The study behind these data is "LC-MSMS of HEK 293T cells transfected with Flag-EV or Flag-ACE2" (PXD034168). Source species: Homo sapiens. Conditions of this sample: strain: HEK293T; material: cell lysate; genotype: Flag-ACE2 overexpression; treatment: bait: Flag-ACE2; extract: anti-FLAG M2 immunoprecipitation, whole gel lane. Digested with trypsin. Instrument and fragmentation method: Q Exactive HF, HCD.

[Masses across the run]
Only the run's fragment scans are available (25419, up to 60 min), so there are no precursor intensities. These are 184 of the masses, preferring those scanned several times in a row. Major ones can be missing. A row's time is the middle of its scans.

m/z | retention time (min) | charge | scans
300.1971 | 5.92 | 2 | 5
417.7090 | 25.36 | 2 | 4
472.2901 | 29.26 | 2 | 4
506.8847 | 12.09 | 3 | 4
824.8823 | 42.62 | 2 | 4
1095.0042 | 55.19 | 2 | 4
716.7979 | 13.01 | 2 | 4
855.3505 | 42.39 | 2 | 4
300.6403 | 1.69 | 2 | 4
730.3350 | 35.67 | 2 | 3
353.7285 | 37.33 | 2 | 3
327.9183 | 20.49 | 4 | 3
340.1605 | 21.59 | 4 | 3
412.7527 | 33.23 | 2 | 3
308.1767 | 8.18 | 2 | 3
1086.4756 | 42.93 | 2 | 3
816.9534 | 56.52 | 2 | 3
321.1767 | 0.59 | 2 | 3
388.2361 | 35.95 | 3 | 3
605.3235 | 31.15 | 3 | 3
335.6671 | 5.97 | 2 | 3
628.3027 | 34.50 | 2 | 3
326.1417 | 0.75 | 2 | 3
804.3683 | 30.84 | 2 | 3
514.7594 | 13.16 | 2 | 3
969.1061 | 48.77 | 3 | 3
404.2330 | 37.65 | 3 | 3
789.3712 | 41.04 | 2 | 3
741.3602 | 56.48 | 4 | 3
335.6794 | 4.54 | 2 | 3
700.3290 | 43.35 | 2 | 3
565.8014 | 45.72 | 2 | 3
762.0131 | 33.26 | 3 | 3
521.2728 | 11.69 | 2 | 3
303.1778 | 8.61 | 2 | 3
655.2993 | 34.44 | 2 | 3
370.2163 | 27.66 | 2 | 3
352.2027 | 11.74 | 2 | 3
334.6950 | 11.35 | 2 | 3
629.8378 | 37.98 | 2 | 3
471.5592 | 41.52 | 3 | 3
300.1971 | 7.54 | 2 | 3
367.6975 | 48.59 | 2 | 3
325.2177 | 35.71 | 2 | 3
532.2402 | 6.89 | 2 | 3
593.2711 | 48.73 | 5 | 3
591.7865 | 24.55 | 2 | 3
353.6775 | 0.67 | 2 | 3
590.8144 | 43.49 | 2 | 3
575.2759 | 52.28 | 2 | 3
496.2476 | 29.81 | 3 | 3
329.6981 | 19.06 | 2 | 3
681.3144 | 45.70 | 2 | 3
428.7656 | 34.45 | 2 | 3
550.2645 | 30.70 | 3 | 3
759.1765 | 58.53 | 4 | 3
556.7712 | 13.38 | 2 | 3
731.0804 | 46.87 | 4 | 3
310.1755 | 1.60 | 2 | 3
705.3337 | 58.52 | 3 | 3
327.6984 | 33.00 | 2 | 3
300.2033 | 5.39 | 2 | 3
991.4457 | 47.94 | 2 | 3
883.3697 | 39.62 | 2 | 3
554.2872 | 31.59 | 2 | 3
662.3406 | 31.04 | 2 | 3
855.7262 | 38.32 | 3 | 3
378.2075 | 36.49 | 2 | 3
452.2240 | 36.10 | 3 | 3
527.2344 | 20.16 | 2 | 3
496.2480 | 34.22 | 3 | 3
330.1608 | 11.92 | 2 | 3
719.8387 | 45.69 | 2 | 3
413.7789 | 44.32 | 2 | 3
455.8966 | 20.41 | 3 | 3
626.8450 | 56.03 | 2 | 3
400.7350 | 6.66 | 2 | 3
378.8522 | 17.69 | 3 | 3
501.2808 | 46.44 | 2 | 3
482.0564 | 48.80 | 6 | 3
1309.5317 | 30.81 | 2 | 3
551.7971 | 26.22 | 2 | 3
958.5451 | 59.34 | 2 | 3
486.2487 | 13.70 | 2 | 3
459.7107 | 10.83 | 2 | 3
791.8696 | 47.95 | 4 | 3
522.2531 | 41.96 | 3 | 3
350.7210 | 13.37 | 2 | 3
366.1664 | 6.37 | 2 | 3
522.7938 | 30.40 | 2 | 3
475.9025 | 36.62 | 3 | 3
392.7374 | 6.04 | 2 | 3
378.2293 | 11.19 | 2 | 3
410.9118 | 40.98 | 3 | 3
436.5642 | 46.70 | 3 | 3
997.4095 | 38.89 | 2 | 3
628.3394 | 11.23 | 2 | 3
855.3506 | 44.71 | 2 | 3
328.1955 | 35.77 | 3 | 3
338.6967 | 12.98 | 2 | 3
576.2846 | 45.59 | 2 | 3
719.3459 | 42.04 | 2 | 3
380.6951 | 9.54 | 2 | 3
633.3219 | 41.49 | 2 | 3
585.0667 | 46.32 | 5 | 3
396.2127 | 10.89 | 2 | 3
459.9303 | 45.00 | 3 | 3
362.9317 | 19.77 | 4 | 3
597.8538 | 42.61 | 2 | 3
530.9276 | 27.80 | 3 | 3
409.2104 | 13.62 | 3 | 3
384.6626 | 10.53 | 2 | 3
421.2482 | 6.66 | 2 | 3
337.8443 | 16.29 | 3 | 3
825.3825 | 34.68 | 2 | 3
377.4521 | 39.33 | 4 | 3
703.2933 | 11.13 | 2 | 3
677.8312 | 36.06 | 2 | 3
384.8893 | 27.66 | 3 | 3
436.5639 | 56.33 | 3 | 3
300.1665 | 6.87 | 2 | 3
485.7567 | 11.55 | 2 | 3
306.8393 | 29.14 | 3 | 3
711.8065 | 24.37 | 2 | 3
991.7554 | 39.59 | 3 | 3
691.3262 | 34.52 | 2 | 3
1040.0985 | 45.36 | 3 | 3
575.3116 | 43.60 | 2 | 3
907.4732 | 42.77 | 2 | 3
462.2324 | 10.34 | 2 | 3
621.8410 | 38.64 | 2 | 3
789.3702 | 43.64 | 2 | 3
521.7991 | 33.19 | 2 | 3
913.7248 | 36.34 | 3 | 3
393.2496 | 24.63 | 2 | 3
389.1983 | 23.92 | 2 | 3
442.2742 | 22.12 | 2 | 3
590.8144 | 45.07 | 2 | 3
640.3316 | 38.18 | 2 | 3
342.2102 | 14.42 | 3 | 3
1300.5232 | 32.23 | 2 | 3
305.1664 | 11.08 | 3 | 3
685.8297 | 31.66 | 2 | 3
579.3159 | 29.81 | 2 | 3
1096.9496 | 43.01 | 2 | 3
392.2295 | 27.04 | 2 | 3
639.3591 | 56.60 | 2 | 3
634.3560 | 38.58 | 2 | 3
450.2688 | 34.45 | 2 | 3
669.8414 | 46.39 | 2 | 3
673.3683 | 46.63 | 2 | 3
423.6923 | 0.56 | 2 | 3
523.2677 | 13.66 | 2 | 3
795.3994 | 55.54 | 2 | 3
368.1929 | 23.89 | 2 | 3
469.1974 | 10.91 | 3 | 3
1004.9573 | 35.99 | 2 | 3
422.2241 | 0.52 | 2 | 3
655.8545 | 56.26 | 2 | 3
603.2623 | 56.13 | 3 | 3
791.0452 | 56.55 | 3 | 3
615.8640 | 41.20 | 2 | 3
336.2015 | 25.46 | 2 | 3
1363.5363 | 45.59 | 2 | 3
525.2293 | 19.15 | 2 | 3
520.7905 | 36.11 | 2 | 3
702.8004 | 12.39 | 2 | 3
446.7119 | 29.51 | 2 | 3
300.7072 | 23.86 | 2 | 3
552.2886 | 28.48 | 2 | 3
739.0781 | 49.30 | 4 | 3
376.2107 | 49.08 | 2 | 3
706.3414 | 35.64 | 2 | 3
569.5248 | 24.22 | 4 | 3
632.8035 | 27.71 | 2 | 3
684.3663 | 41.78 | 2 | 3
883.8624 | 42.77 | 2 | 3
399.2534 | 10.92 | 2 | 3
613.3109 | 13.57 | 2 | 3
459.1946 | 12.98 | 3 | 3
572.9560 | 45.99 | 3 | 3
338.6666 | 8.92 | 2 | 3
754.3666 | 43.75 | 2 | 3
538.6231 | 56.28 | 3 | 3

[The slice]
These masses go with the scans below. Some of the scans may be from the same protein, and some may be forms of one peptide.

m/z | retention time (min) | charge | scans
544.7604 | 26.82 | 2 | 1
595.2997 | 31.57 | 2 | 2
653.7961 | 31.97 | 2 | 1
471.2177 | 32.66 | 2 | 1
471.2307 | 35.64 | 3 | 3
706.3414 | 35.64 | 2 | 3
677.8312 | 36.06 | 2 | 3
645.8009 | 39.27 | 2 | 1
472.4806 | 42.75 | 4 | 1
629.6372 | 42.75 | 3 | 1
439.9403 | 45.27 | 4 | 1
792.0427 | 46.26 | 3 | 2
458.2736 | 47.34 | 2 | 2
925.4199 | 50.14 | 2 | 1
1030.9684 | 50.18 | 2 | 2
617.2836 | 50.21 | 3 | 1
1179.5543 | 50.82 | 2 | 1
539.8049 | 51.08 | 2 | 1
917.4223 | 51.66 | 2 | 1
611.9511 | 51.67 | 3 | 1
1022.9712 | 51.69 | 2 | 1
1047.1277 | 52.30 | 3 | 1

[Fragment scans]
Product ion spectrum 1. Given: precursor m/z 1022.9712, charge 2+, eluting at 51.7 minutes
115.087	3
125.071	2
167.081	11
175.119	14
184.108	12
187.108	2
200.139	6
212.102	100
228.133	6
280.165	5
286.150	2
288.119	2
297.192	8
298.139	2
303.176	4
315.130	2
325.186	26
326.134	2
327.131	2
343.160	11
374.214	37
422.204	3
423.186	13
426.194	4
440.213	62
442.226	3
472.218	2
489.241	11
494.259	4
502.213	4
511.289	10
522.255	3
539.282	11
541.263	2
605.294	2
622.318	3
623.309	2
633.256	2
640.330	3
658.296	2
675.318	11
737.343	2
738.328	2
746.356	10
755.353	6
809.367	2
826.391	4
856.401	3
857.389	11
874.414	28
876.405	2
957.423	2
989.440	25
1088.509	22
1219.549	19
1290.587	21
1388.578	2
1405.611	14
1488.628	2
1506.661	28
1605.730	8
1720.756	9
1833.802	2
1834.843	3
Marked peaks: y1 at 175.12; a2 at 184.11; internal NI-CO at 200.14; b2 at 212.10; internal NI at 228.13; y2-NH3 at 286.15; internal TDA at 288.12; a3 at 297.19; y2 at 303.18; internal DQA at 315.13; b3 at 325.19; internal NID at 343.16; y3 at 374.21; b4-H2O at 422.20; b4-NH3 at 423.19; b4 at 440.21; internal NIDV at 442.23; y4-NH3 at 472.22; y4 at 489.24; a5 at 511.29; b5-NH3 at 522.26; b5 at 539.28; b6-H2O at 622.32; b6 at 640.33; y5-NH3 at 658.30; y5 at 675.32; b7-H2O at 737.34; b7-NH3 at 738.33; y6 at 746.36; b7 at 755.35; b8-NH3 at 809.37; b8 at 826.39; y7-H2O at 856.40; y7-NH3 at 857.39; y7 at 874.41; b9 at 957.42; y8 at 989.44; y9 at 1088.51; y10 at 1219.55; y11 at 1290.59; y12-NH3 at 1388.58; y12 at 1405.61; y13 at 1506.66; y14 at 1605.73; y15 at 1720.76
Top hit: PNIDVTDAMVDQAWDAQR
Confidence: 98%

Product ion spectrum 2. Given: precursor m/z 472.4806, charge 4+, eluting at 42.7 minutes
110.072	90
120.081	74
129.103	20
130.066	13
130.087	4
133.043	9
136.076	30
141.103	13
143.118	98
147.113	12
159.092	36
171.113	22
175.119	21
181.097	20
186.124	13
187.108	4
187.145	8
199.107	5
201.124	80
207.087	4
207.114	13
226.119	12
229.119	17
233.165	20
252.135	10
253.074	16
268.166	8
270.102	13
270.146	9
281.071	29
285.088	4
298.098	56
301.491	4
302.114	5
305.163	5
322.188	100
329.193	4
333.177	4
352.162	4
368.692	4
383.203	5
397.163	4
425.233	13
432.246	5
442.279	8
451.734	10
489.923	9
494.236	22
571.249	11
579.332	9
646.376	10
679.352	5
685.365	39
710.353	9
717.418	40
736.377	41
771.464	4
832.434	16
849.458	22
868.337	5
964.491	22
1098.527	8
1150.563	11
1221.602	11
Marked peaks: imm(H) at 110.07; imm(F) at 120.08; imm(C(cam)) at 133.04; a2 at 143.12; imm(W) at 159.09; b2 at 171.11; y1 at 175.12; internal PT-H2O at 181.10; internal PT at 199.11; internal DL-CO at 201.12; internal DL at 229.12; internal PTA-H2O at 252.14; internal C[+57.0215]H-CO at 270.10; internal PTA at 270.15; internal C[+57.0215]H at 298.10; internal WD at 302.11; y2-NH3 at 305.16; y2 at 322.19; y6²⁺ at 368.69; internal VC[+57.0215]H at 397.16; y7²⁺ at 425.23; y4 at 494.24; internal PTAWD at 571.25; y5 at 679.35; y12²⁺ at 710.35; y6 at 736.38; y7-NH3 at 832.43; y7 at 849.46; y8 at 964.49; y9 at 1150.56; y10 at 1221.60
Top hit: AVC[+57.0215]HPTAWDLGK[+57.0215]GDFR
Confidence: 70%
Not ruled out: AVC[+57.0215]HPTAWDLGKGD[+57.0215]FR (5%)
Same sequence; the site is what is uncertain.

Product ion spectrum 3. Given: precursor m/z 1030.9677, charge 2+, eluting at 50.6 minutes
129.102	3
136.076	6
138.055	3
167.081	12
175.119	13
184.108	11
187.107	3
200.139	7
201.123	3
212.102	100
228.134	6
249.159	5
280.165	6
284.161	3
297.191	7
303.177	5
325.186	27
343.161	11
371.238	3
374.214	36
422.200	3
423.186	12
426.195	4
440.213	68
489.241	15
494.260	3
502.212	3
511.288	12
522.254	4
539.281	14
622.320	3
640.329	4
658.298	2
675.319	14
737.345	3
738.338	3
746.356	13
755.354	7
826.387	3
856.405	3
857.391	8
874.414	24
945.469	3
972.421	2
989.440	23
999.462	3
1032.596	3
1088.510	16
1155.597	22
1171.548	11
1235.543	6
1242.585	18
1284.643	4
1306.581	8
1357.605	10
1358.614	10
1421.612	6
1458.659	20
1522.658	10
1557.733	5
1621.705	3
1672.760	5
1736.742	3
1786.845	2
Against scan 1, the neutral mass is about 15.99 Da heavier. Shared peaks include scan 1's y2, y3, y4, y5, y6, y7, y8 and y9. Moved by the same mass: scan 1's y10 to 1235.54, y11 to 1306.58, y12 to 1421.61, y13 to 1522.66, y15 to 1736.74.
Marked peaks: y1 at 175.12; a2 at 184.11; internal NI-CO at 200.14; internal VT at 201.12; b2 at 212.10; internal NI at 228.13; a3 at 297.19; y2 at 303.18; b3 at 325.19; internal NID at 343.16; y3 at 374.21; b4-H2O at 422.20; b4-NH3 at 423.19; b4 at 440.21; y4 at 489.24; a5 at 511.29; b5-NH3 at 522.25; b5 at 539.28; b6-H2O at 622.32; b6 at 640.33; y5-NH3 at 658.30; y5 at 675.32; b7-H2O at 737.35; y6 at 746.36; b7 at 755.35; b8 at 826.39; y7-H2O at 856.41; y7-NH3 at 857.39; y7 at 874.41; y8-NH3 at 972.42; y8 at 989.44; y9 at 1088.51; y10-CH4SO at 1171.55; y10 at 1235.54; y11-CH4SO at 1242.59; y11 at 1306.58; y12-CH4SO at 1357.61; y12-CH4SO+i at 1358.61; y12 at 1421.61; y13-CH4SO at 1458.66; y13 at 1522.66; y14-CH4SO at 1557.73; y15-CH4SO at 1672.76; y15 at 1736.74
Top hit: PNIDVTDAM[+15.9949]VDQAWDAQR
Confidence: 99%

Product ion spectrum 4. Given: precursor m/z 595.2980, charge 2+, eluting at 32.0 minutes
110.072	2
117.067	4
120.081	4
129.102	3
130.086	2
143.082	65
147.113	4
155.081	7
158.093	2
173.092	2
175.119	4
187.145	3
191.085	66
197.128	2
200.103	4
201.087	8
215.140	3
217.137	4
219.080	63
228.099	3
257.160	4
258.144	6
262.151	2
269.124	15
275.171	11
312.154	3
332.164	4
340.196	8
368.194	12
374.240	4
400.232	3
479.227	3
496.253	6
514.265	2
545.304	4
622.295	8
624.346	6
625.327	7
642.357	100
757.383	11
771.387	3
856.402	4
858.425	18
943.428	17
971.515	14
Marked peaks: y1-H2O at 129.10; y1-NH3 at 130.09; y1 at 147.11; internal PG at 155.08; internal LT-CO at 187.15; a2 at 191.09; internal LT-H2O at 197.13; internal LT at 215.14; b2 at 219.08; y2-H2O at 257.16; y2-NH3 at 258.14; internal PGN at 269.12; y2 at 275.17; b3 at 332.16; internal PGNV at 368.19; y3 at 374.24; internal PGNVQ at 496.25; y5 at 545.30; y6-NH3 at 625.33; y6 at 642.36; y7 at 757.38; y8 at 858.43; y9 at 971.52
Top hit: SMLTDPGNVQK
Confidence: 99%

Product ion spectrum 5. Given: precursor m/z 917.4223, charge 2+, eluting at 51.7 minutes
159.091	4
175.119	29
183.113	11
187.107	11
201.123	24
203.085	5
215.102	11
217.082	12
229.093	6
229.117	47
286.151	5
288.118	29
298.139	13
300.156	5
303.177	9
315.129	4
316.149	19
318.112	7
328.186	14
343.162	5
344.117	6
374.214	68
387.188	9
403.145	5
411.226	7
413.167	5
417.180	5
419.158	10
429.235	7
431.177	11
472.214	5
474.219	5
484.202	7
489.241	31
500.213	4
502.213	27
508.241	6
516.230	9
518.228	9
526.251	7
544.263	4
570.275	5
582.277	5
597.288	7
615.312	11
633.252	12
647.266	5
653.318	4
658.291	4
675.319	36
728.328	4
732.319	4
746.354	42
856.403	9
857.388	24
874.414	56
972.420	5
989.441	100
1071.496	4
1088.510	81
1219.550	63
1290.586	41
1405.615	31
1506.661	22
Compared with scan 1, this peptide measures about 211.10 Da lighter. The peaks in common include scan 1's y4, y5, y7, y8, y10, y11, y12 and y13. Moved by the same mass: that scan's b4 to 229.12 (b2 here), b5 to 328.19 (b3 here), b6 to 429.24 (b4 here), b7 to 544.26 (b5 here).
Marked peaks: imm(W) at 159.09; y1 at 175.12; internal DV-CO at 187.11; a2 at 201.12; internal AM at 203.09; internal DV at 215.10; internal TD at 217.08; b2 at 229.12; y2-NH3 at 286.15; internal TDA at 288.12; internal DVT-H2O at 298.14; y2 at 303.18; internal DQA at 315.13; internal DVT at 316.15; internal DAM at 318.11; b3 at 328.19; internal VDQ at 343.16; y3 at 374.21; internal VTDA at 387.19; b4-H2O at 411.23; internal DAMV at 417.18; internal TDAM at 419.16; b4 at 429.24; internal DVTD at 431.18; y4-NH3 at 472.21; y4 at 489.24; b5-H2O at 526.25; b5 at 544.26; b6-H2O at 597.29; y5-NH3 at 658.29; y5 at 675.32; b7-H2O at 728.33; y7-H2O at 856.40; y7-NH3 at 857.39; y7 at 874.41; y8-NH3 at 972.42; y8 at 989.44; y10 at 1219.55; y11 at 1290.59; y12 at 1405.62; y13 at 1506.66
Top hit: IDVTDAMVDQAWDAQR
Confidence: 99%

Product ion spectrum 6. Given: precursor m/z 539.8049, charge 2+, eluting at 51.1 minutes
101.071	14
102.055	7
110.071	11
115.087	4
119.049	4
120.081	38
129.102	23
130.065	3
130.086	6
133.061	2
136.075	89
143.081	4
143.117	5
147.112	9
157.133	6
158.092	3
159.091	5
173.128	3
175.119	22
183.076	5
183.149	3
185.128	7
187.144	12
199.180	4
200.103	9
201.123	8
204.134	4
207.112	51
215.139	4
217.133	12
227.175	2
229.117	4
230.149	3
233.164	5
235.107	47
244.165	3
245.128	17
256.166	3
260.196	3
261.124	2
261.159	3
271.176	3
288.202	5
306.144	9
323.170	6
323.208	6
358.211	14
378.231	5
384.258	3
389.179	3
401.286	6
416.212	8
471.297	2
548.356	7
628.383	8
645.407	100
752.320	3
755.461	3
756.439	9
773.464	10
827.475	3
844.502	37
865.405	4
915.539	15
Marked peaks: imm(Q) at 101.07; internal AA-CO at 115.09; imm(F) at 120.08; imm(Y) at 136.08; internal AA at 143.08; y1-NH3 at 158.09; y1 at 175.12; internal LL-CO at 199.18; internal AQ at 200.10; a2 at 207.11; internal PF-CO at 217.13; internal LL at 227.18; internal FL-CO at 233.16; b2 at 235.11; internal PF at 245.13; internal FL at 261.16; y2-NH3 at 271.18; y2 at 288.20; b3 at 306.14; y5²⁺ at 323.21; internal PFL at 358.21; y3-NH3 at 384.26; y3 at 401.29; internal PFLL at 471.30; y4 at 548.36; y5-NH3 at 628.38; y5 at 645.41; y6-NH3 at 756.44; y6 at 773.46; y7-NH3 at 827.48; y7 at 844.50; y8 at 915.54
Top hit: YAAQPFLLR
Confidence: 99%

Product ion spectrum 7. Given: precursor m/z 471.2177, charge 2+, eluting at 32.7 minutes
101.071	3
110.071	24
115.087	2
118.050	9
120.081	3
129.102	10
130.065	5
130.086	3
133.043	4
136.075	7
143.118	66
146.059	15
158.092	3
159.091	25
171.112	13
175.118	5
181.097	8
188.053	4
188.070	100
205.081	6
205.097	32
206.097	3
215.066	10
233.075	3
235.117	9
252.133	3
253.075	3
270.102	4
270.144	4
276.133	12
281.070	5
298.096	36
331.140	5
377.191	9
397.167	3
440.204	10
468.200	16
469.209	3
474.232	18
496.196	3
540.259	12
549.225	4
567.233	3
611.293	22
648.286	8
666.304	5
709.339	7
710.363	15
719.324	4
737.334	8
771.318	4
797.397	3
Marked peaks: imm(H) at 110.07; imm(C(cam)) at 133.04; a2 at 143.12; imm(W) at 159.09; b2 at 171.11; y1 at 205.10; internal HP at 235.12; internal PTA-H2O at 252.13; internal C[+57.0215]H-CO at 270.10; internal PTA at 270.14; y2 at 276.13; internal C[+57.0215]H at 298.10; b3 at 331.14; a4 at 440.20; b4 at 468.20; y4 at 474.23; internal C[+57.0215]HPT at 496.20; y5 at 611.29; b6-H2O at 648.29; b6 at 666.30; a7 at 709.34; b7-H2O at 719.32; b7 at 737.33; y6 at 771.32
Top hit: AVC[+57.0215]HPTAW
Confidence: 98%

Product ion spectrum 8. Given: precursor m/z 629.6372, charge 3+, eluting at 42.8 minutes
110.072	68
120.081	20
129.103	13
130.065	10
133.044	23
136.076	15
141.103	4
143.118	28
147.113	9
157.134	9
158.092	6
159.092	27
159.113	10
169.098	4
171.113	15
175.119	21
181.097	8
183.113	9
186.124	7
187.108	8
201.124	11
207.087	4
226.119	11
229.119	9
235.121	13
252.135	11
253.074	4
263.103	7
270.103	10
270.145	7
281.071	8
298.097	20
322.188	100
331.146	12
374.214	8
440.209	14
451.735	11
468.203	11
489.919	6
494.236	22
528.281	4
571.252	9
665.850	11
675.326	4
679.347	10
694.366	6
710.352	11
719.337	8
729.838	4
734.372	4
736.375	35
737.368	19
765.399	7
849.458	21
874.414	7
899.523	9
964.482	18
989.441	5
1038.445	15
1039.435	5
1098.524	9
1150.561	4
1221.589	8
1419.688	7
Relative to scan 7, this peptide measures about 945.47 Da heavier. Shared peaks include scan 7's b2, b3 and b4. Shifted by that mass: that scan's y1 to 1150.56 (y9 here), y2 to 1221.59 (y10 here), y4 to 1419.69 (y12 here).
Marked peaks: imm(H) at 110.07; imm(F) at 120.08; imm(C(cam)) at 133.04; a2 at 143.12; y1-NH3 at 158.09; imm(W) at 159.09; b2 at 171.11; y1 at 175.12; internal DL-CO at 201.12; internal DL at 229.12; internal HP at 235.12; internal PTA-H2O at 252.14; internal DF at 263.10; internal C[+57.0215]H-CO at 270.10; internal PTA at 270.15; internal C[+57.0215]H at 298.10; y2 at 322.19; b3 at 331.15; a4 at 440.21; b4 at 468.20; y4 at 494.24; internal PTAWD at 571.25; y5 at 679.35; y12²⁺ at 710.35; b7-H2O at 719.34; y6 at 736.38; y7 at 849.46; y8 at 964.48; b9 at 1038.45; y9 at 1150.56; y10 at 1221.59; y12 at 1419.69
Top hit: AVC[+57.0215]HPTAWDLGK[+57.0215]GDFR
Confidence: 70%

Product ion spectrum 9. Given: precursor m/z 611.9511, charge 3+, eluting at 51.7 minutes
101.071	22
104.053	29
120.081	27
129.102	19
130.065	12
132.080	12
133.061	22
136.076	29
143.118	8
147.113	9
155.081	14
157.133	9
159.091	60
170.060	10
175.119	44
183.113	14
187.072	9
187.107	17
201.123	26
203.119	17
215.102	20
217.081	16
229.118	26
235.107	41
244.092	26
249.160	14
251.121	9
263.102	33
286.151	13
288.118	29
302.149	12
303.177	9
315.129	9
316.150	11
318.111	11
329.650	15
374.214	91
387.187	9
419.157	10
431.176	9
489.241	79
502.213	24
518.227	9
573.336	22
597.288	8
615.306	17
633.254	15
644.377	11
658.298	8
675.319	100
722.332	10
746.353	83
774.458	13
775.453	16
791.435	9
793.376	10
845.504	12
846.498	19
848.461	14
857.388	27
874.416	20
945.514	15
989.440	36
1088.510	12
Same neutral mass as scan 5, in a different charge state and at about the same time. Recurring here: that scan's b2, y1, y2, y3, y4, y5, y7 and y8.
Marked peaks: imm(Q) at 101.07; imm(M) at 104.05; imm(W) at 159.09; y1 at 175.12; internal DA at 187.07; internal DV-CO at 187.11; a2 at 201.12; internal DV at 215.10; internal TD at 217.08; b2 at 229.12; internal DQ at 244.09; y2-NH3 at 286.15; internal TDA at 288.12; y2 at 303.18; internal DQA at 315.13; internal DVT at 316.15; internal DAM at 318.11; y5-NH3²⁺ at 329.65; y3 at 374.21; internal VTDA at 387.19; internal TDAM at 419.16; internal DVTD at 431.18; y4 at 489.24; b6-H2O at 597.29; y5-NH3 at 658.30; y5 at 675.32; y7-NH3 at 857.39; y7 at 874.42; y8 at 989.44
Top hit: IDVTDAMVDQAWDAQR
Confidence: 99%

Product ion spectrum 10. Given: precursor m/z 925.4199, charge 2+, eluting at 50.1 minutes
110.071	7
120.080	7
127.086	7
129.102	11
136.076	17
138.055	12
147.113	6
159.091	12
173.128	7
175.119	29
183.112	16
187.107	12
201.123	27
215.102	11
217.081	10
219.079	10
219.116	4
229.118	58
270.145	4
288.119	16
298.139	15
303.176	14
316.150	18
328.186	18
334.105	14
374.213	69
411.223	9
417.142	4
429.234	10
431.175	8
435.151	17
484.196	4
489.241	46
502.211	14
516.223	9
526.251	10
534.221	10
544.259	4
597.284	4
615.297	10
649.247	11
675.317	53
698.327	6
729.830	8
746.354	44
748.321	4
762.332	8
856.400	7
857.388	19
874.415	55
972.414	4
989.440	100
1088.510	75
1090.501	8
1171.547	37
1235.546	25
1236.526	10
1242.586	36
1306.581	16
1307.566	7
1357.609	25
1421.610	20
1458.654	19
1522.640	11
Compared with scan 9, the neutral mass is about 15.99 Da heavier. The peaks in common include scan 9's b2, y1, y2, y3, y4, y5, y7 and y8.
Marked peaks: imm(W) at 159.09; y1 at 175.12; internal DV-CO at 187.11; a2 at 201.12; internal DV at 215.10; internal TD at 217.08; internal AM[+15.9949] at 219.08; b2 at 229.12; internal TDA at 288.12; internal DVT-H2O at 298.14; y2 at 303.18; internal DVT at 316.15; b3 at 328.19; internal DAM[+15.9949] at 334.11; y3 at 374.21; b4-H2O at 411.22; b4 at 429.23; internal DVTD at 431.18; internal TDAM[+15.9949] at 435.15; y4 at 489.24; b5-H2O at 526.25; b5 at 544.26; b6-H2O at 597.28; b6 at 615.30; y5 at 675.32; y6 at 746.35; b7 at 762.33; y7-H2O at 856.40; y7-NH3 at 857.39; y7 at 874.42; y8-NH3 at 972.41; y8 at 989.44; y9 at 1088.51; y10-CH4SO at 1171.55; y10 at 1235.55; y11-CH4SO at 1242.59; y11 at 1306.58; y12-CH4SO at 1357.61; y12 at 1421.61; y13-CH4SO at 1458.65
Top hit: IDVTDAM[+15.9949]VDQAWDAQR
Confidence: 99%

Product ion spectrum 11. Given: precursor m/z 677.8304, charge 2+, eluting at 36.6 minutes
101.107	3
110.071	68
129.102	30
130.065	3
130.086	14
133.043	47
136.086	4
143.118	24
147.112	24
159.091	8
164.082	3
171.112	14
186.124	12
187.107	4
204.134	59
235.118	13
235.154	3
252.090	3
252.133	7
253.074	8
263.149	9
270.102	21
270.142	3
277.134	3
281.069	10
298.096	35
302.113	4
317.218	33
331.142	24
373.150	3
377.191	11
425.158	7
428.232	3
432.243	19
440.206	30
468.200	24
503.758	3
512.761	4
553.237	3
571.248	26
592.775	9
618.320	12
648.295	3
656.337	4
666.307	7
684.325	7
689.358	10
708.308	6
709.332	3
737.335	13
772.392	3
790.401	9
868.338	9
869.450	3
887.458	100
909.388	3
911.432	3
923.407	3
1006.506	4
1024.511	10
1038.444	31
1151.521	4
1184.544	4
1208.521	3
Relative to scan 7, the neutral mass is about 413.23 Da heavier. Shared peaks include scan 7's b2, b3, b4, b6 and b7. Moved by the same mass: scan 7's y1 to 618.32 (y5 here), y2 to 689.36 (y6 here), y4 to 887.46 (y8 here), y5 to 1024.51 (y9 here), y6 to 1184.54 (y10 here).
Marked peaks: imm(K) at 101.11; imm(H) at 110.07; y1-H2O at 129.10; y1-NH3 at 130.09; imm(C(cam)) at 133.04; a2 at 143.12; y1 at 147.11; imm(W) at 159.09; b2 at 171.11; y2-H2O at 186.12; y2-NH3 at 187.11; y2 at 204.13; internal HP at 235.12; internal PTA-H2O at 252.13; internal C[+57.0215]H-CO at 270.10; internal PTA at 270.14; internal C[+57.0215]H at 298.10; internal WD at 302.11; y3 at 317.22; b3 at 331.14; internal AWD at 373.15; y4 at 432.24; a4 at 440.21; b4 at 468.20; y9-H2O²⁺ at 503.76; y9²⁺ at 512.76; internal PTAWD at 571.25; y10²⁺ at 592.78; y5 at 618.32; b6-H2O at 648.30; b6 at 666.31; y6 at 689.36; b7 at 737.34; y7-H2O at 772.39; y7 at 790.40; y8-H2O at 869.45; y8 at 887.46; b8 at 923.41; y9-H2O at 1006.51; y9 at 1024.51; b9 at 1038.44; b10 at 1151.52; y10 at 1184.54
Top hit: AVC[+57.0215]HPTAWDLGK
Confidence: 99%

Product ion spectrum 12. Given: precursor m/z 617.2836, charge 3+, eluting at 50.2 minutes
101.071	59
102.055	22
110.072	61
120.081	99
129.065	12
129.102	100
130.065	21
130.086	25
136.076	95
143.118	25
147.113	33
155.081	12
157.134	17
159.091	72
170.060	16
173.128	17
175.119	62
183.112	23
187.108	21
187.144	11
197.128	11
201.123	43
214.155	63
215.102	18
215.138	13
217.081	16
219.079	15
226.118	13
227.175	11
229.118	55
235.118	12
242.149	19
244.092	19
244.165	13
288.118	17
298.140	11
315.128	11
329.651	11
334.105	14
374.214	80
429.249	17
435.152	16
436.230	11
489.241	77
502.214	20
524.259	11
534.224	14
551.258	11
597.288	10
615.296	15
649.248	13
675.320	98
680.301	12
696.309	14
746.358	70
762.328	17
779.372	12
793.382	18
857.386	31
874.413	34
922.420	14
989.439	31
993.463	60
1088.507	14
Same neutral mass as scan 10, at another charge and at about the same time. Recurring here: that scan's y1, y3, y4, y5, y6, y7, y8 and y9.
Marked peaks: imm(Q) at 101.07; imm(W) at 159.09; y1 at 175.12; a2 at 201.12; b2 at 229.12; internal TDA at 288.12; internal DQA at 315.13; y5-NH3²⁺ at 329.65; internal DAM[+15.9949] at 334.11; y3 at 374.21; internal TDAM[+15.9949] at 435.15; y4 at 489.24; b6-H2O at 597.29; b6 at 615.30; y5 at 675.32; y6 at 746.36; b7 at 762.33; y7-NH3 at 857.39; y7 at 874.41; y8 at 989.44; y9 at 1088.51
Top hit: IDVTDAM[+15.9949]VDQAWDAQR
Confidence: 99%

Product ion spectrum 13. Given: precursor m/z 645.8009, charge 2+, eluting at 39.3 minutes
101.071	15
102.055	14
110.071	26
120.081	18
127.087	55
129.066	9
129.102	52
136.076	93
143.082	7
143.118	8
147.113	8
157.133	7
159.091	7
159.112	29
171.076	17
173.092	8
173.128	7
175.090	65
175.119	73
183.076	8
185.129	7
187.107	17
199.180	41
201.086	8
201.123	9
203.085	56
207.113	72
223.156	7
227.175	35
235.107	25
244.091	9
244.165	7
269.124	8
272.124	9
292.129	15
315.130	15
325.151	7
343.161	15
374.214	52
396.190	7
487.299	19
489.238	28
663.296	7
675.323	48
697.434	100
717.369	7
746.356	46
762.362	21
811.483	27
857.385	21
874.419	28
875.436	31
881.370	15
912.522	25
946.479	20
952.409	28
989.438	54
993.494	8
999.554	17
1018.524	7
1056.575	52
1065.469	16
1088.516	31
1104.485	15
Compared with scan 5, the neutral mass is about 543.24 Da lighter. Shared peaks include that scan's y1, y3, y4, y5, y7 and y8.
Marked peaks: imm(Q) at 101.07; imm(W) at 159.09; a2 at 175.09; y1 at 175.12; b2 at 203.09; internal DQA at 315.13; internal VDQ at 343.16; y3 at 374.21; y4 at 489.24; y5 at 675.32; y6 at 746.36; y7-NH3 at 857.39; y7 at 874.42; y8 at 989.44; y9 at 1088.52
Top hit: AMVDQAWDAQR
Confidence: 99%

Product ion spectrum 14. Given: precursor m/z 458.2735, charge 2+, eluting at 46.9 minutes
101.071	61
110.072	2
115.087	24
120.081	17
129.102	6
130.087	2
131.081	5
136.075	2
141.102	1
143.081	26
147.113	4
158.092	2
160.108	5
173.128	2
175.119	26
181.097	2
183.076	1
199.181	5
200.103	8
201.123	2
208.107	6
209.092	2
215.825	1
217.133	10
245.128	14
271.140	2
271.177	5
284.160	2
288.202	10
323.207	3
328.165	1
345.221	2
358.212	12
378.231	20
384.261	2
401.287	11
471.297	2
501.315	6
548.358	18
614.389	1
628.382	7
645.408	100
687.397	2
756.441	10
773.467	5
Compared with scan 6, this peptide measures about 163.06 Da lighter. Recurring here: that scan's y1, y2, y3, y4, y5, y5²⁺ and y6. Shifted by that mass: that scan's b3 to 143.08 (b2 here).
Marked peaks: imm(Q) at 101.07; a2 at 115.09; imm(F) at 120.08; b2 at 143.08; y1-NH3 at 158.09; y1 at 175.12; internal AQ at 200.10; internal PF-CO at 217.13; internal PF at 245.13; b3 at 271.14; y2-NH3 at 271.18; y2 at 288.20; y5²⁺ at 323.21; internal PFL at 358.21; y3-NH3 at 384.26; y3 at 401.29; internal PFLL at 471.30; y4 at 548.36; y5-NH3 at 628.38; y5 at 645.41; y6-NH3 at 756.44; y6 at 773.47
Top hit: AAQPFLLR
Confidence: 99%

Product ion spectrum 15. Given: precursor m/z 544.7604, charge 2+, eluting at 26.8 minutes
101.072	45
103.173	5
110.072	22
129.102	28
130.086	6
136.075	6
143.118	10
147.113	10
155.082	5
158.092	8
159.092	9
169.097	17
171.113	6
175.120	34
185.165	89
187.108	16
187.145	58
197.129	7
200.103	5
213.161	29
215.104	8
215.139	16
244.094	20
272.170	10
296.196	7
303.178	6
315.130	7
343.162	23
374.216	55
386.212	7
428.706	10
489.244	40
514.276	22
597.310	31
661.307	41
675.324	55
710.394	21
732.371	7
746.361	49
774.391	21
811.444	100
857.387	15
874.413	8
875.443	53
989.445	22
Relative to scan 13, this peptide measures about 202.08 Da lighter. Recurring here: scan 13's y1, y3, y4, y5, y6, y7 and y8.
Marked peaks: imm(Q) at 101.07; y1-NH3 at 158.09; imm(W) at 159.09; y1 at 175.12; a2 at 187.11; b2 at 215.10; y2 at 303.18; internal DQA at 315.13; b3 at 343.16; y3 at 374.22; y7-H2O²⁺ at 428.71; y4 at 489.24; y5 at 675.32; y6 at 746.36; y7-NH3 at 857.39; y7 at 874.41; y8 at 989.45
Top hit: VDQAWDAQR
Confidence: 99%

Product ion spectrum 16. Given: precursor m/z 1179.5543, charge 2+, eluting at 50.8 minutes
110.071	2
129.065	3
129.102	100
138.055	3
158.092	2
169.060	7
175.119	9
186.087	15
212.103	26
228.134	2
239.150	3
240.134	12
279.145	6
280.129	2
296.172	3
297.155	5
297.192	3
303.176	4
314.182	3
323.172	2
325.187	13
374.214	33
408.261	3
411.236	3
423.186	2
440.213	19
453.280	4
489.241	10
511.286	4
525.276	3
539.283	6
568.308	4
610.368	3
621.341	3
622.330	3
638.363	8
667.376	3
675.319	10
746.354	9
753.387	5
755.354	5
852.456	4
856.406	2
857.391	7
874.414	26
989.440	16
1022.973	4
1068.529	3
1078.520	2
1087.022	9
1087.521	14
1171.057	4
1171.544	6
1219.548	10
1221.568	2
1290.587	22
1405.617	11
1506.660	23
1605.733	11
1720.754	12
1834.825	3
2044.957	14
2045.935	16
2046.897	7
Compared with scan 1, this peptide measures about 313.17 Da heavier. Recurring here: that scan's y7, y8, y10, y11, y12, y13, y14 and y15. Moved by the same mass: that scan's b2 to 525.28 (b5 here), b3 to 638.36 (b6 here), b4 to 753.39 (b7 here), b5 to 852.46 (b8 here), b7 to 1068.53 (b10 here).
Marked peaks: a2 at 158.09; b2-NH3 at 169.06; y1 at 175.12; b2 at 186.09; internal PN at 212.10; internal NI at 228.13; b3-H2O at 296.17; b3-NH3 at 297.16; y2 at 303.18; b3 at 314.18; internal PNI at 325.19; y3 at 374.21; b4 at 411.24; internal PNID at 440.21; internal KPNI at 453.28; y4 at 489.24; b5 at 525.28; internal PNIDV at 539.28; a6 at 610.37; b6 at 638.36; y5 at 675.32; y6 at 746.35; b7 at 753.39; b8 at 852.46; y7-H2O at 856.41; y7-NH3 at 857.39; y7 at 874.41; y8 at 989.44; y18²⁺ at 1022.97; b10 at 1068.53; y19²⁺ at 1087.02; y19²⁺+i at 1087.52; y10 at 1219.55; y11 at 1290.59; y12 at 1405.62; y13 at 1506.66; y14 at 1605.73; y15 at 1720.75
Top hit: GQKPNIDVTDAMVDQAWDAQR
Confidence: 99%

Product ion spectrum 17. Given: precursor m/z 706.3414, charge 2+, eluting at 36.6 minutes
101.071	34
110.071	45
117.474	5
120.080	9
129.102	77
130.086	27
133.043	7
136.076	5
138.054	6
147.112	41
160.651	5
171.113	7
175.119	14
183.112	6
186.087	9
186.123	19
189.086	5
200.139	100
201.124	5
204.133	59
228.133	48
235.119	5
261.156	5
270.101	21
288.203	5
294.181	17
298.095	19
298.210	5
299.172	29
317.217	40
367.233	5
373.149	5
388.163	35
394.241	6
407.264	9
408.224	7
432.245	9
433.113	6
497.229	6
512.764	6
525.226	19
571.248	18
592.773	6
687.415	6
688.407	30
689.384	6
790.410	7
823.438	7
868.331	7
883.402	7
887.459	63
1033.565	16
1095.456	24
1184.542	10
Against scan 11, the neutral mass is about 57.02 Da heavier. Recurring here: that scan's y2, y3, y4, y7, y8, y9²⁺, y10 and y10²⁺. Moved by the same mass: that scan's b2 to 228.13, b3 to 388.16, b4 to 525.23, b9 to 1095.46.
Marked peaks: a1 at 101.07; imm(H) at 110.07; y1-H2O at 129.10; y1-NH3 at 130.09; imm(C(cam)) at 133.04; y1 at 147.11; internal LG at 171.11; y2-H2O at 186.12; a2 at 200.14; y2 at 204.13; b2 at 228.13; internal HP at 235.12; internal C[+57.0215]H-CO at 270.10; internal C[+57.0215]H at 298.10; y3 at 317.22; internal AWD at 373.15; b3 at 388.16; y4 at 432.25; a4 at 497.23; y9²⁺ at 512.76; b4 at 525.23; internal PTAWD at 571.25; y10²⁺ at 592.77; y7 at 790.41; y8 at 887.46; b9 at 1095.46; y10 at 1184.54
Top hit: [+57.0215]-AVC[+57.0215]HPTAWDLGK
Confidence: 75%

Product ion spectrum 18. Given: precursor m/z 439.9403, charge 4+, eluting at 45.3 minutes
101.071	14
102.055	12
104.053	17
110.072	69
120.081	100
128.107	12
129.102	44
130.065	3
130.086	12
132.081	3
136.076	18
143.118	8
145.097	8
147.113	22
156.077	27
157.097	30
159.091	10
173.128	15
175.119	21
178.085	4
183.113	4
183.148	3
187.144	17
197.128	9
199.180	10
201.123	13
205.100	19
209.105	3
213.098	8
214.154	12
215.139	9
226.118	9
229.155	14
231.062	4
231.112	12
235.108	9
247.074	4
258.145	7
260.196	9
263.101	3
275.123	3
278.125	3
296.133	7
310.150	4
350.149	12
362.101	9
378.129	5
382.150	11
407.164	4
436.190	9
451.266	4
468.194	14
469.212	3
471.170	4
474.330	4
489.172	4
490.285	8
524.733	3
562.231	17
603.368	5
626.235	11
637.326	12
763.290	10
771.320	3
Marked peaks: imm(E) at 102.06; imm(M) at 104.05; imm(H) at 110.07; imm(F) at 120.08; y1 at 156.08; a2 at 173.13; b2-H2O at 183.11; b2 at 201.12; y2 at 213.10; y3-CH4SO at 296.13; internal TAH at 310.15; y6-CH4SO²⁺ at 350.15; internal MDD at 362.10; internal DDF at 378.13; y6²⁺ at 382.15; y8²⁺ at 468.19; y4-H2O at 471.17; y4 at 489.17; y9²⁺ at 524.73; y5 at 626.24; y6 at 763.29
Top hit: VTMDDFLTAHHEM[+15.9949]GH
Confidence: 99%

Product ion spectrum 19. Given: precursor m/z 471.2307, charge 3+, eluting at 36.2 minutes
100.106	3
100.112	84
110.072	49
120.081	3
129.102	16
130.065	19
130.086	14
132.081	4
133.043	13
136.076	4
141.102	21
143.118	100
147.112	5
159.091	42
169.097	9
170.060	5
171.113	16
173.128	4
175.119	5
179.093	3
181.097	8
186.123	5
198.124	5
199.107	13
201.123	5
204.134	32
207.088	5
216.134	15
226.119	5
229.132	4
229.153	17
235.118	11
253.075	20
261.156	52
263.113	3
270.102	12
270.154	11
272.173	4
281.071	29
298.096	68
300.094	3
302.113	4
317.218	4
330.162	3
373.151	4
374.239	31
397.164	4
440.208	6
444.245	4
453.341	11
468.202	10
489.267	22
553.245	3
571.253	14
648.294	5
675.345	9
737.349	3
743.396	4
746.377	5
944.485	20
Against scan 11, the neutral mass is about 57.02 Da heavier. The peaks in common include that scan's b2, b4, b7, y1, y2 and y3. Shifted by that mass: that scan's y4 to 489.27, y5 to 675.35, y6 to 746.38, y8 to 944.49.
Marked peaks: imm(H) at 110.07; y1-H2O at 129.10; y1-NH3 at 130.09; imm(C(cam)) at 133.04; a2 at 143.12; y1 at 147.11; imm(W) at 159.09; b2 at 171.11; y2-H2O at 186.12; y2 at 204.13; y3 at 317.22; internal VC[+57.0215]H at 397.16; a4 at 440.21; b4 at 468.20; y4 at 489.27; b6-H2O at 648.29; y5 at 675.35; b7 at 737.35; y6 at 746.38; y8 at 944.49
Top hit: AVC[+57.0215]HPTAWD[+57.0215]LGK
Confidence: 70%

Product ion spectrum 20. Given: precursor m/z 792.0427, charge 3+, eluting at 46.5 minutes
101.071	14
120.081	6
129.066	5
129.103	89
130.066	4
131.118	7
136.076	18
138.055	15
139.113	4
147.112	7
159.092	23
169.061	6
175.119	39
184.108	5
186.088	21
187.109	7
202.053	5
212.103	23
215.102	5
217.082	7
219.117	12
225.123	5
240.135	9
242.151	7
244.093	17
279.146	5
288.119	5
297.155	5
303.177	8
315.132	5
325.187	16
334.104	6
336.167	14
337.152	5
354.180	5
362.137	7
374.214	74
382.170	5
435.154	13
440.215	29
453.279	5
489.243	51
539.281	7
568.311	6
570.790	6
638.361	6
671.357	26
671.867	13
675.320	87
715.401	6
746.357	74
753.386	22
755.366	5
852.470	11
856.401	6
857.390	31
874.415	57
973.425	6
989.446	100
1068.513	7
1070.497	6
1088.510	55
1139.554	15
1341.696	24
Relative to scan 16, this peptide measures about 16.01 Da heavier. Recurring here: scan 16's y1, y2, y3, y4, y5, y6, y7 and y8.
Marked peaks: imm(Q) at 101.07; imm(W) at 159.09; b2-NH3 at 169.06; y1 at 175.12; internal PN-CO at 184.11; b2 at 186.09; internal DV-CO at 187.11; internal PN at 212.10; internal DV at 215.10; internal TD at 217.08; internal DQ at 244.09; internal TDA at 288.12; b3-NH3 at 297.16; y2 at 303.18; internal DQA at 315.13; internal PNI at 325.19; internal DAM[+15.9949] at 334.10; internal M[+15.9949]VD at 362.14; y3 at 374.21; internal TDAM[+15.9949] at 435.15; internal PNID at 440.22; internal KPNI at 453.28; y4 at 489.24; internal PNIDV at 539.28; b6 at 638.36; y5 at 675.32; y6 at 746.36; b7 at 753.39; y7-H2O at 856.40; y7-NH3 at 857.39; y7 at 874.42; y8 at 989.45; y9-H2O at 1070.50; y9 at 1088.51
Top hit: GQKPNIDVTDAM[+15.9949]VDQAWDAQR
Confidence: 99%

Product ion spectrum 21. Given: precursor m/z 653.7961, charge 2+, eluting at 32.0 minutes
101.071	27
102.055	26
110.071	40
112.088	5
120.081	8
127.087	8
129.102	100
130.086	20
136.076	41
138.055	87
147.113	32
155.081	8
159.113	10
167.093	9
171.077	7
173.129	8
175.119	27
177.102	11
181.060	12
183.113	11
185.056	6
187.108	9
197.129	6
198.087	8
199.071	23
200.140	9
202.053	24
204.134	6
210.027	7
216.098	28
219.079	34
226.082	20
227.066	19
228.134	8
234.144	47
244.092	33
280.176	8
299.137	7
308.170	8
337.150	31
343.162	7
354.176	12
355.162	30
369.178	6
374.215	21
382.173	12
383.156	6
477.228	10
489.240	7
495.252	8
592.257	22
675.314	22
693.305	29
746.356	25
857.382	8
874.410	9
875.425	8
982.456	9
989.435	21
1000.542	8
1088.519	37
Compared with scan 13, this peptide measures about 15.99 Da heavier. Shared peaks include scan 13's y1, y3, y4, y5, y6, y7, y8 and y9. Moved by the same mass: scan 13's b2 to 219.08.
Marked peaks: imm(Q) at 101.07; imm(R-NH3) at 112.09; b2-CH4SO at 155.08; y1 at 175.12; b2 at 219.08; b4-CH4SO at 369.18; y3 at 374.22; y4 at 489.24; y5 at 675.31; y6 at 746.36; y7-NH3 at 857.38; y7 at 874.41; y8 at 989.44; y9 at 1088.52
Top hit: AM[+15.9949]VDQAWDAQR
Confidence: 99%

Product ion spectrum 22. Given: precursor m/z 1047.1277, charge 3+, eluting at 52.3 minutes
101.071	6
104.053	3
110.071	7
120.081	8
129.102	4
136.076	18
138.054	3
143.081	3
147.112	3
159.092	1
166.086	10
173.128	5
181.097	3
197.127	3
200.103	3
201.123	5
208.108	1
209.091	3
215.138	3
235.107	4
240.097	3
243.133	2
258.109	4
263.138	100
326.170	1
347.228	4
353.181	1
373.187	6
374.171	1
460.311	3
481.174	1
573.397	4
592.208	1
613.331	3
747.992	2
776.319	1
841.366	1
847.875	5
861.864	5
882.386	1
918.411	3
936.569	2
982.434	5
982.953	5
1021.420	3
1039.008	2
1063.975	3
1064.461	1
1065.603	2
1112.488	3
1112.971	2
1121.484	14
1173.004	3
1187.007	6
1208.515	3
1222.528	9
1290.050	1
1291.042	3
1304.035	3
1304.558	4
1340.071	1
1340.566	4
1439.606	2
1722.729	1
Marked peaks: imm(Q) at 101.07; imm(M) at 104.05; imm(H) at 110.07; imm(F) at 120.08; imm(Y) at 136.08; internal AA at 143.08; y1 at 166.09; a2 at 173.13; internal LT-H2O at 197.13; internal AQ at 200.10; b2 at 201.12; internal LT at 215.14; internal AY at 235.11; y2 at 263.14; y3-H2O at 373.19; y3-NH3 at 374.17; internal YDMA at 481.17; b15²⁺ at 861.86; b16²⁺ at 918.41; b17²⁺ at 982.43; b18²⁺ at 1063.98; y18-H2O²⁺ at 1064.46; b19-H2O²⁺ at 1112.49; b19-NH3²⁺ at 1112.97; b19²⁺ at 1121.48; b20²⁺ at 1187.01; b21²⁺ at 1222.53; y11 at 1304.56; b15 at 1722.73
Top hit: VTMDDFLTAHHEMGHIQYDMAYAAQPF
Confidence: 90%

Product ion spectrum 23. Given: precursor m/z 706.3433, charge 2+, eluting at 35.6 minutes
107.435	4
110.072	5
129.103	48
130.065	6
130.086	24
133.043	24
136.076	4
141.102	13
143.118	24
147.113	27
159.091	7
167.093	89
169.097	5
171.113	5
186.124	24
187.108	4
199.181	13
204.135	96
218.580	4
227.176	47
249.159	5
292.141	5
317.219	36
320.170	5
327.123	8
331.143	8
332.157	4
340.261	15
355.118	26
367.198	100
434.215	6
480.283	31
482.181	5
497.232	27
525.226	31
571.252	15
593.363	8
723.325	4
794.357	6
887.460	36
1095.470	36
Relative to scan 11, the neutral mass is about 57.03 Da heavier. Shared peaks include that scan's b2, b3, y1, y2, y3 and y8. Moved by the same mass: scan 11's b4 to 525.23, b6 to 723.33, b7 to 794.36, b9 to 1095.47.
Marked peaks: imm(H) at 110.07; y1-H2O at 129.10; y1-NH3 at 130.09; imm(C(cam)) at 133.04; a2 at 143.12; y1 at 147.11; imm(W) at 159.09; b2 at 171.11; y2-H2O at 186.12; y2-NH3 at 187.11; y2 at 204.14; y3 at 317.22; b3 at 331.14; a4 at 497.23; b4 at 525.23; internal PTAWD at 571.25; b6 at 723.33; b7 at 794.36; y8 at 887.46; b9 at 1095.47
Top hit: AVC[+57.0215]H[+57.0215]PTAWDLGK
Confidence: 90%

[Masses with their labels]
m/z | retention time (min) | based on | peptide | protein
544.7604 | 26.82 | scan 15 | VDQAWDAQR | ACE2
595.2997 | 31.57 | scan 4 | SMLTDPGNVQK | ACE2
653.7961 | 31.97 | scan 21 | AM[+15.9949]VDQAWDAQR | ACE2
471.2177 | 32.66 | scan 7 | AVC[+57.0215]HPTAW | ACE2
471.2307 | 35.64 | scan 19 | AVC[+57.0215]HPTAWD[+57.0215]LGK (uncertain) | ACE2, if the peptide is right
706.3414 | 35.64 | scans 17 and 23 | AVC[+57.0215]H[+57.0215]PTAWDLGK | ACE2
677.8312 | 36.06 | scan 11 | AVC[+57.0215]HPTAWDLGK | ACE2
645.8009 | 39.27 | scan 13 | AMVDQAWDAQR | ACE2
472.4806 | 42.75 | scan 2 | AVC[+57.0215]HPTAWDLGK[+57.0215]GDFR (uncertain) | ACE2, if the peptide is right
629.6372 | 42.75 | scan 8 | AVC[+57.0215]HPTAWDLGK[+57.0215]GDFR (uncertain) | ACE2, if the peptide is right
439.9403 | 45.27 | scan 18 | VTMDDFLTAHHEM[+15.9949]GH | ACE2
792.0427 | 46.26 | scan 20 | GQKPNIDVTDAM[+15.9949]VDQAWDAQR | ACE2
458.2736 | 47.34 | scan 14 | AAQPFLLR | ACE2
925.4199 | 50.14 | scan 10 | IDVTDAM[+15.9949]VDQAWDAQR | ACE2
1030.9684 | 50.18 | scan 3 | PNIDVTDAM[+15.9949]VDQAWDAQR | ACE2
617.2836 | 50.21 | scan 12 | IDVTDAM[+15.9949]VDQAWDAQR | ACE2
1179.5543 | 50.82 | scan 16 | GQKPNIDVTDAMVDQAWDAQR | ACE2
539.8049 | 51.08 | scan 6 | YAAQPFLLR | ACE2
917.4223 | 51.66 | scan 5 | IDVTDAMVDQAWDAQR | ACE2
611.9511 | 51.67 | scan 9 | IDVTDAMVDQAWDAQR | ACE2
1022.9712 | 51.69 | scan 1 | PNIDVTDAMVDQAWDAQR | ACE2
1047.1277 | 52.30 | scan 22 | VTMDDFLTAHHEMGHIQYDMAYAAQPF | ACE2

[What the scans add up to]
- Scans 1, 3, 4, 5, 6, 7, 9, 10, 11, 12, 13, 14, 15, 16, 18, 20, 21, 22 and 23: 12 peptides of Angiotensin-converting enzyme 2 (ACE2, Q9BYF1). These scans cover residues 286-306, 331-353 and 364-393 of its 805 residues. Scans 2, 8, 17 and 19 may belong here too.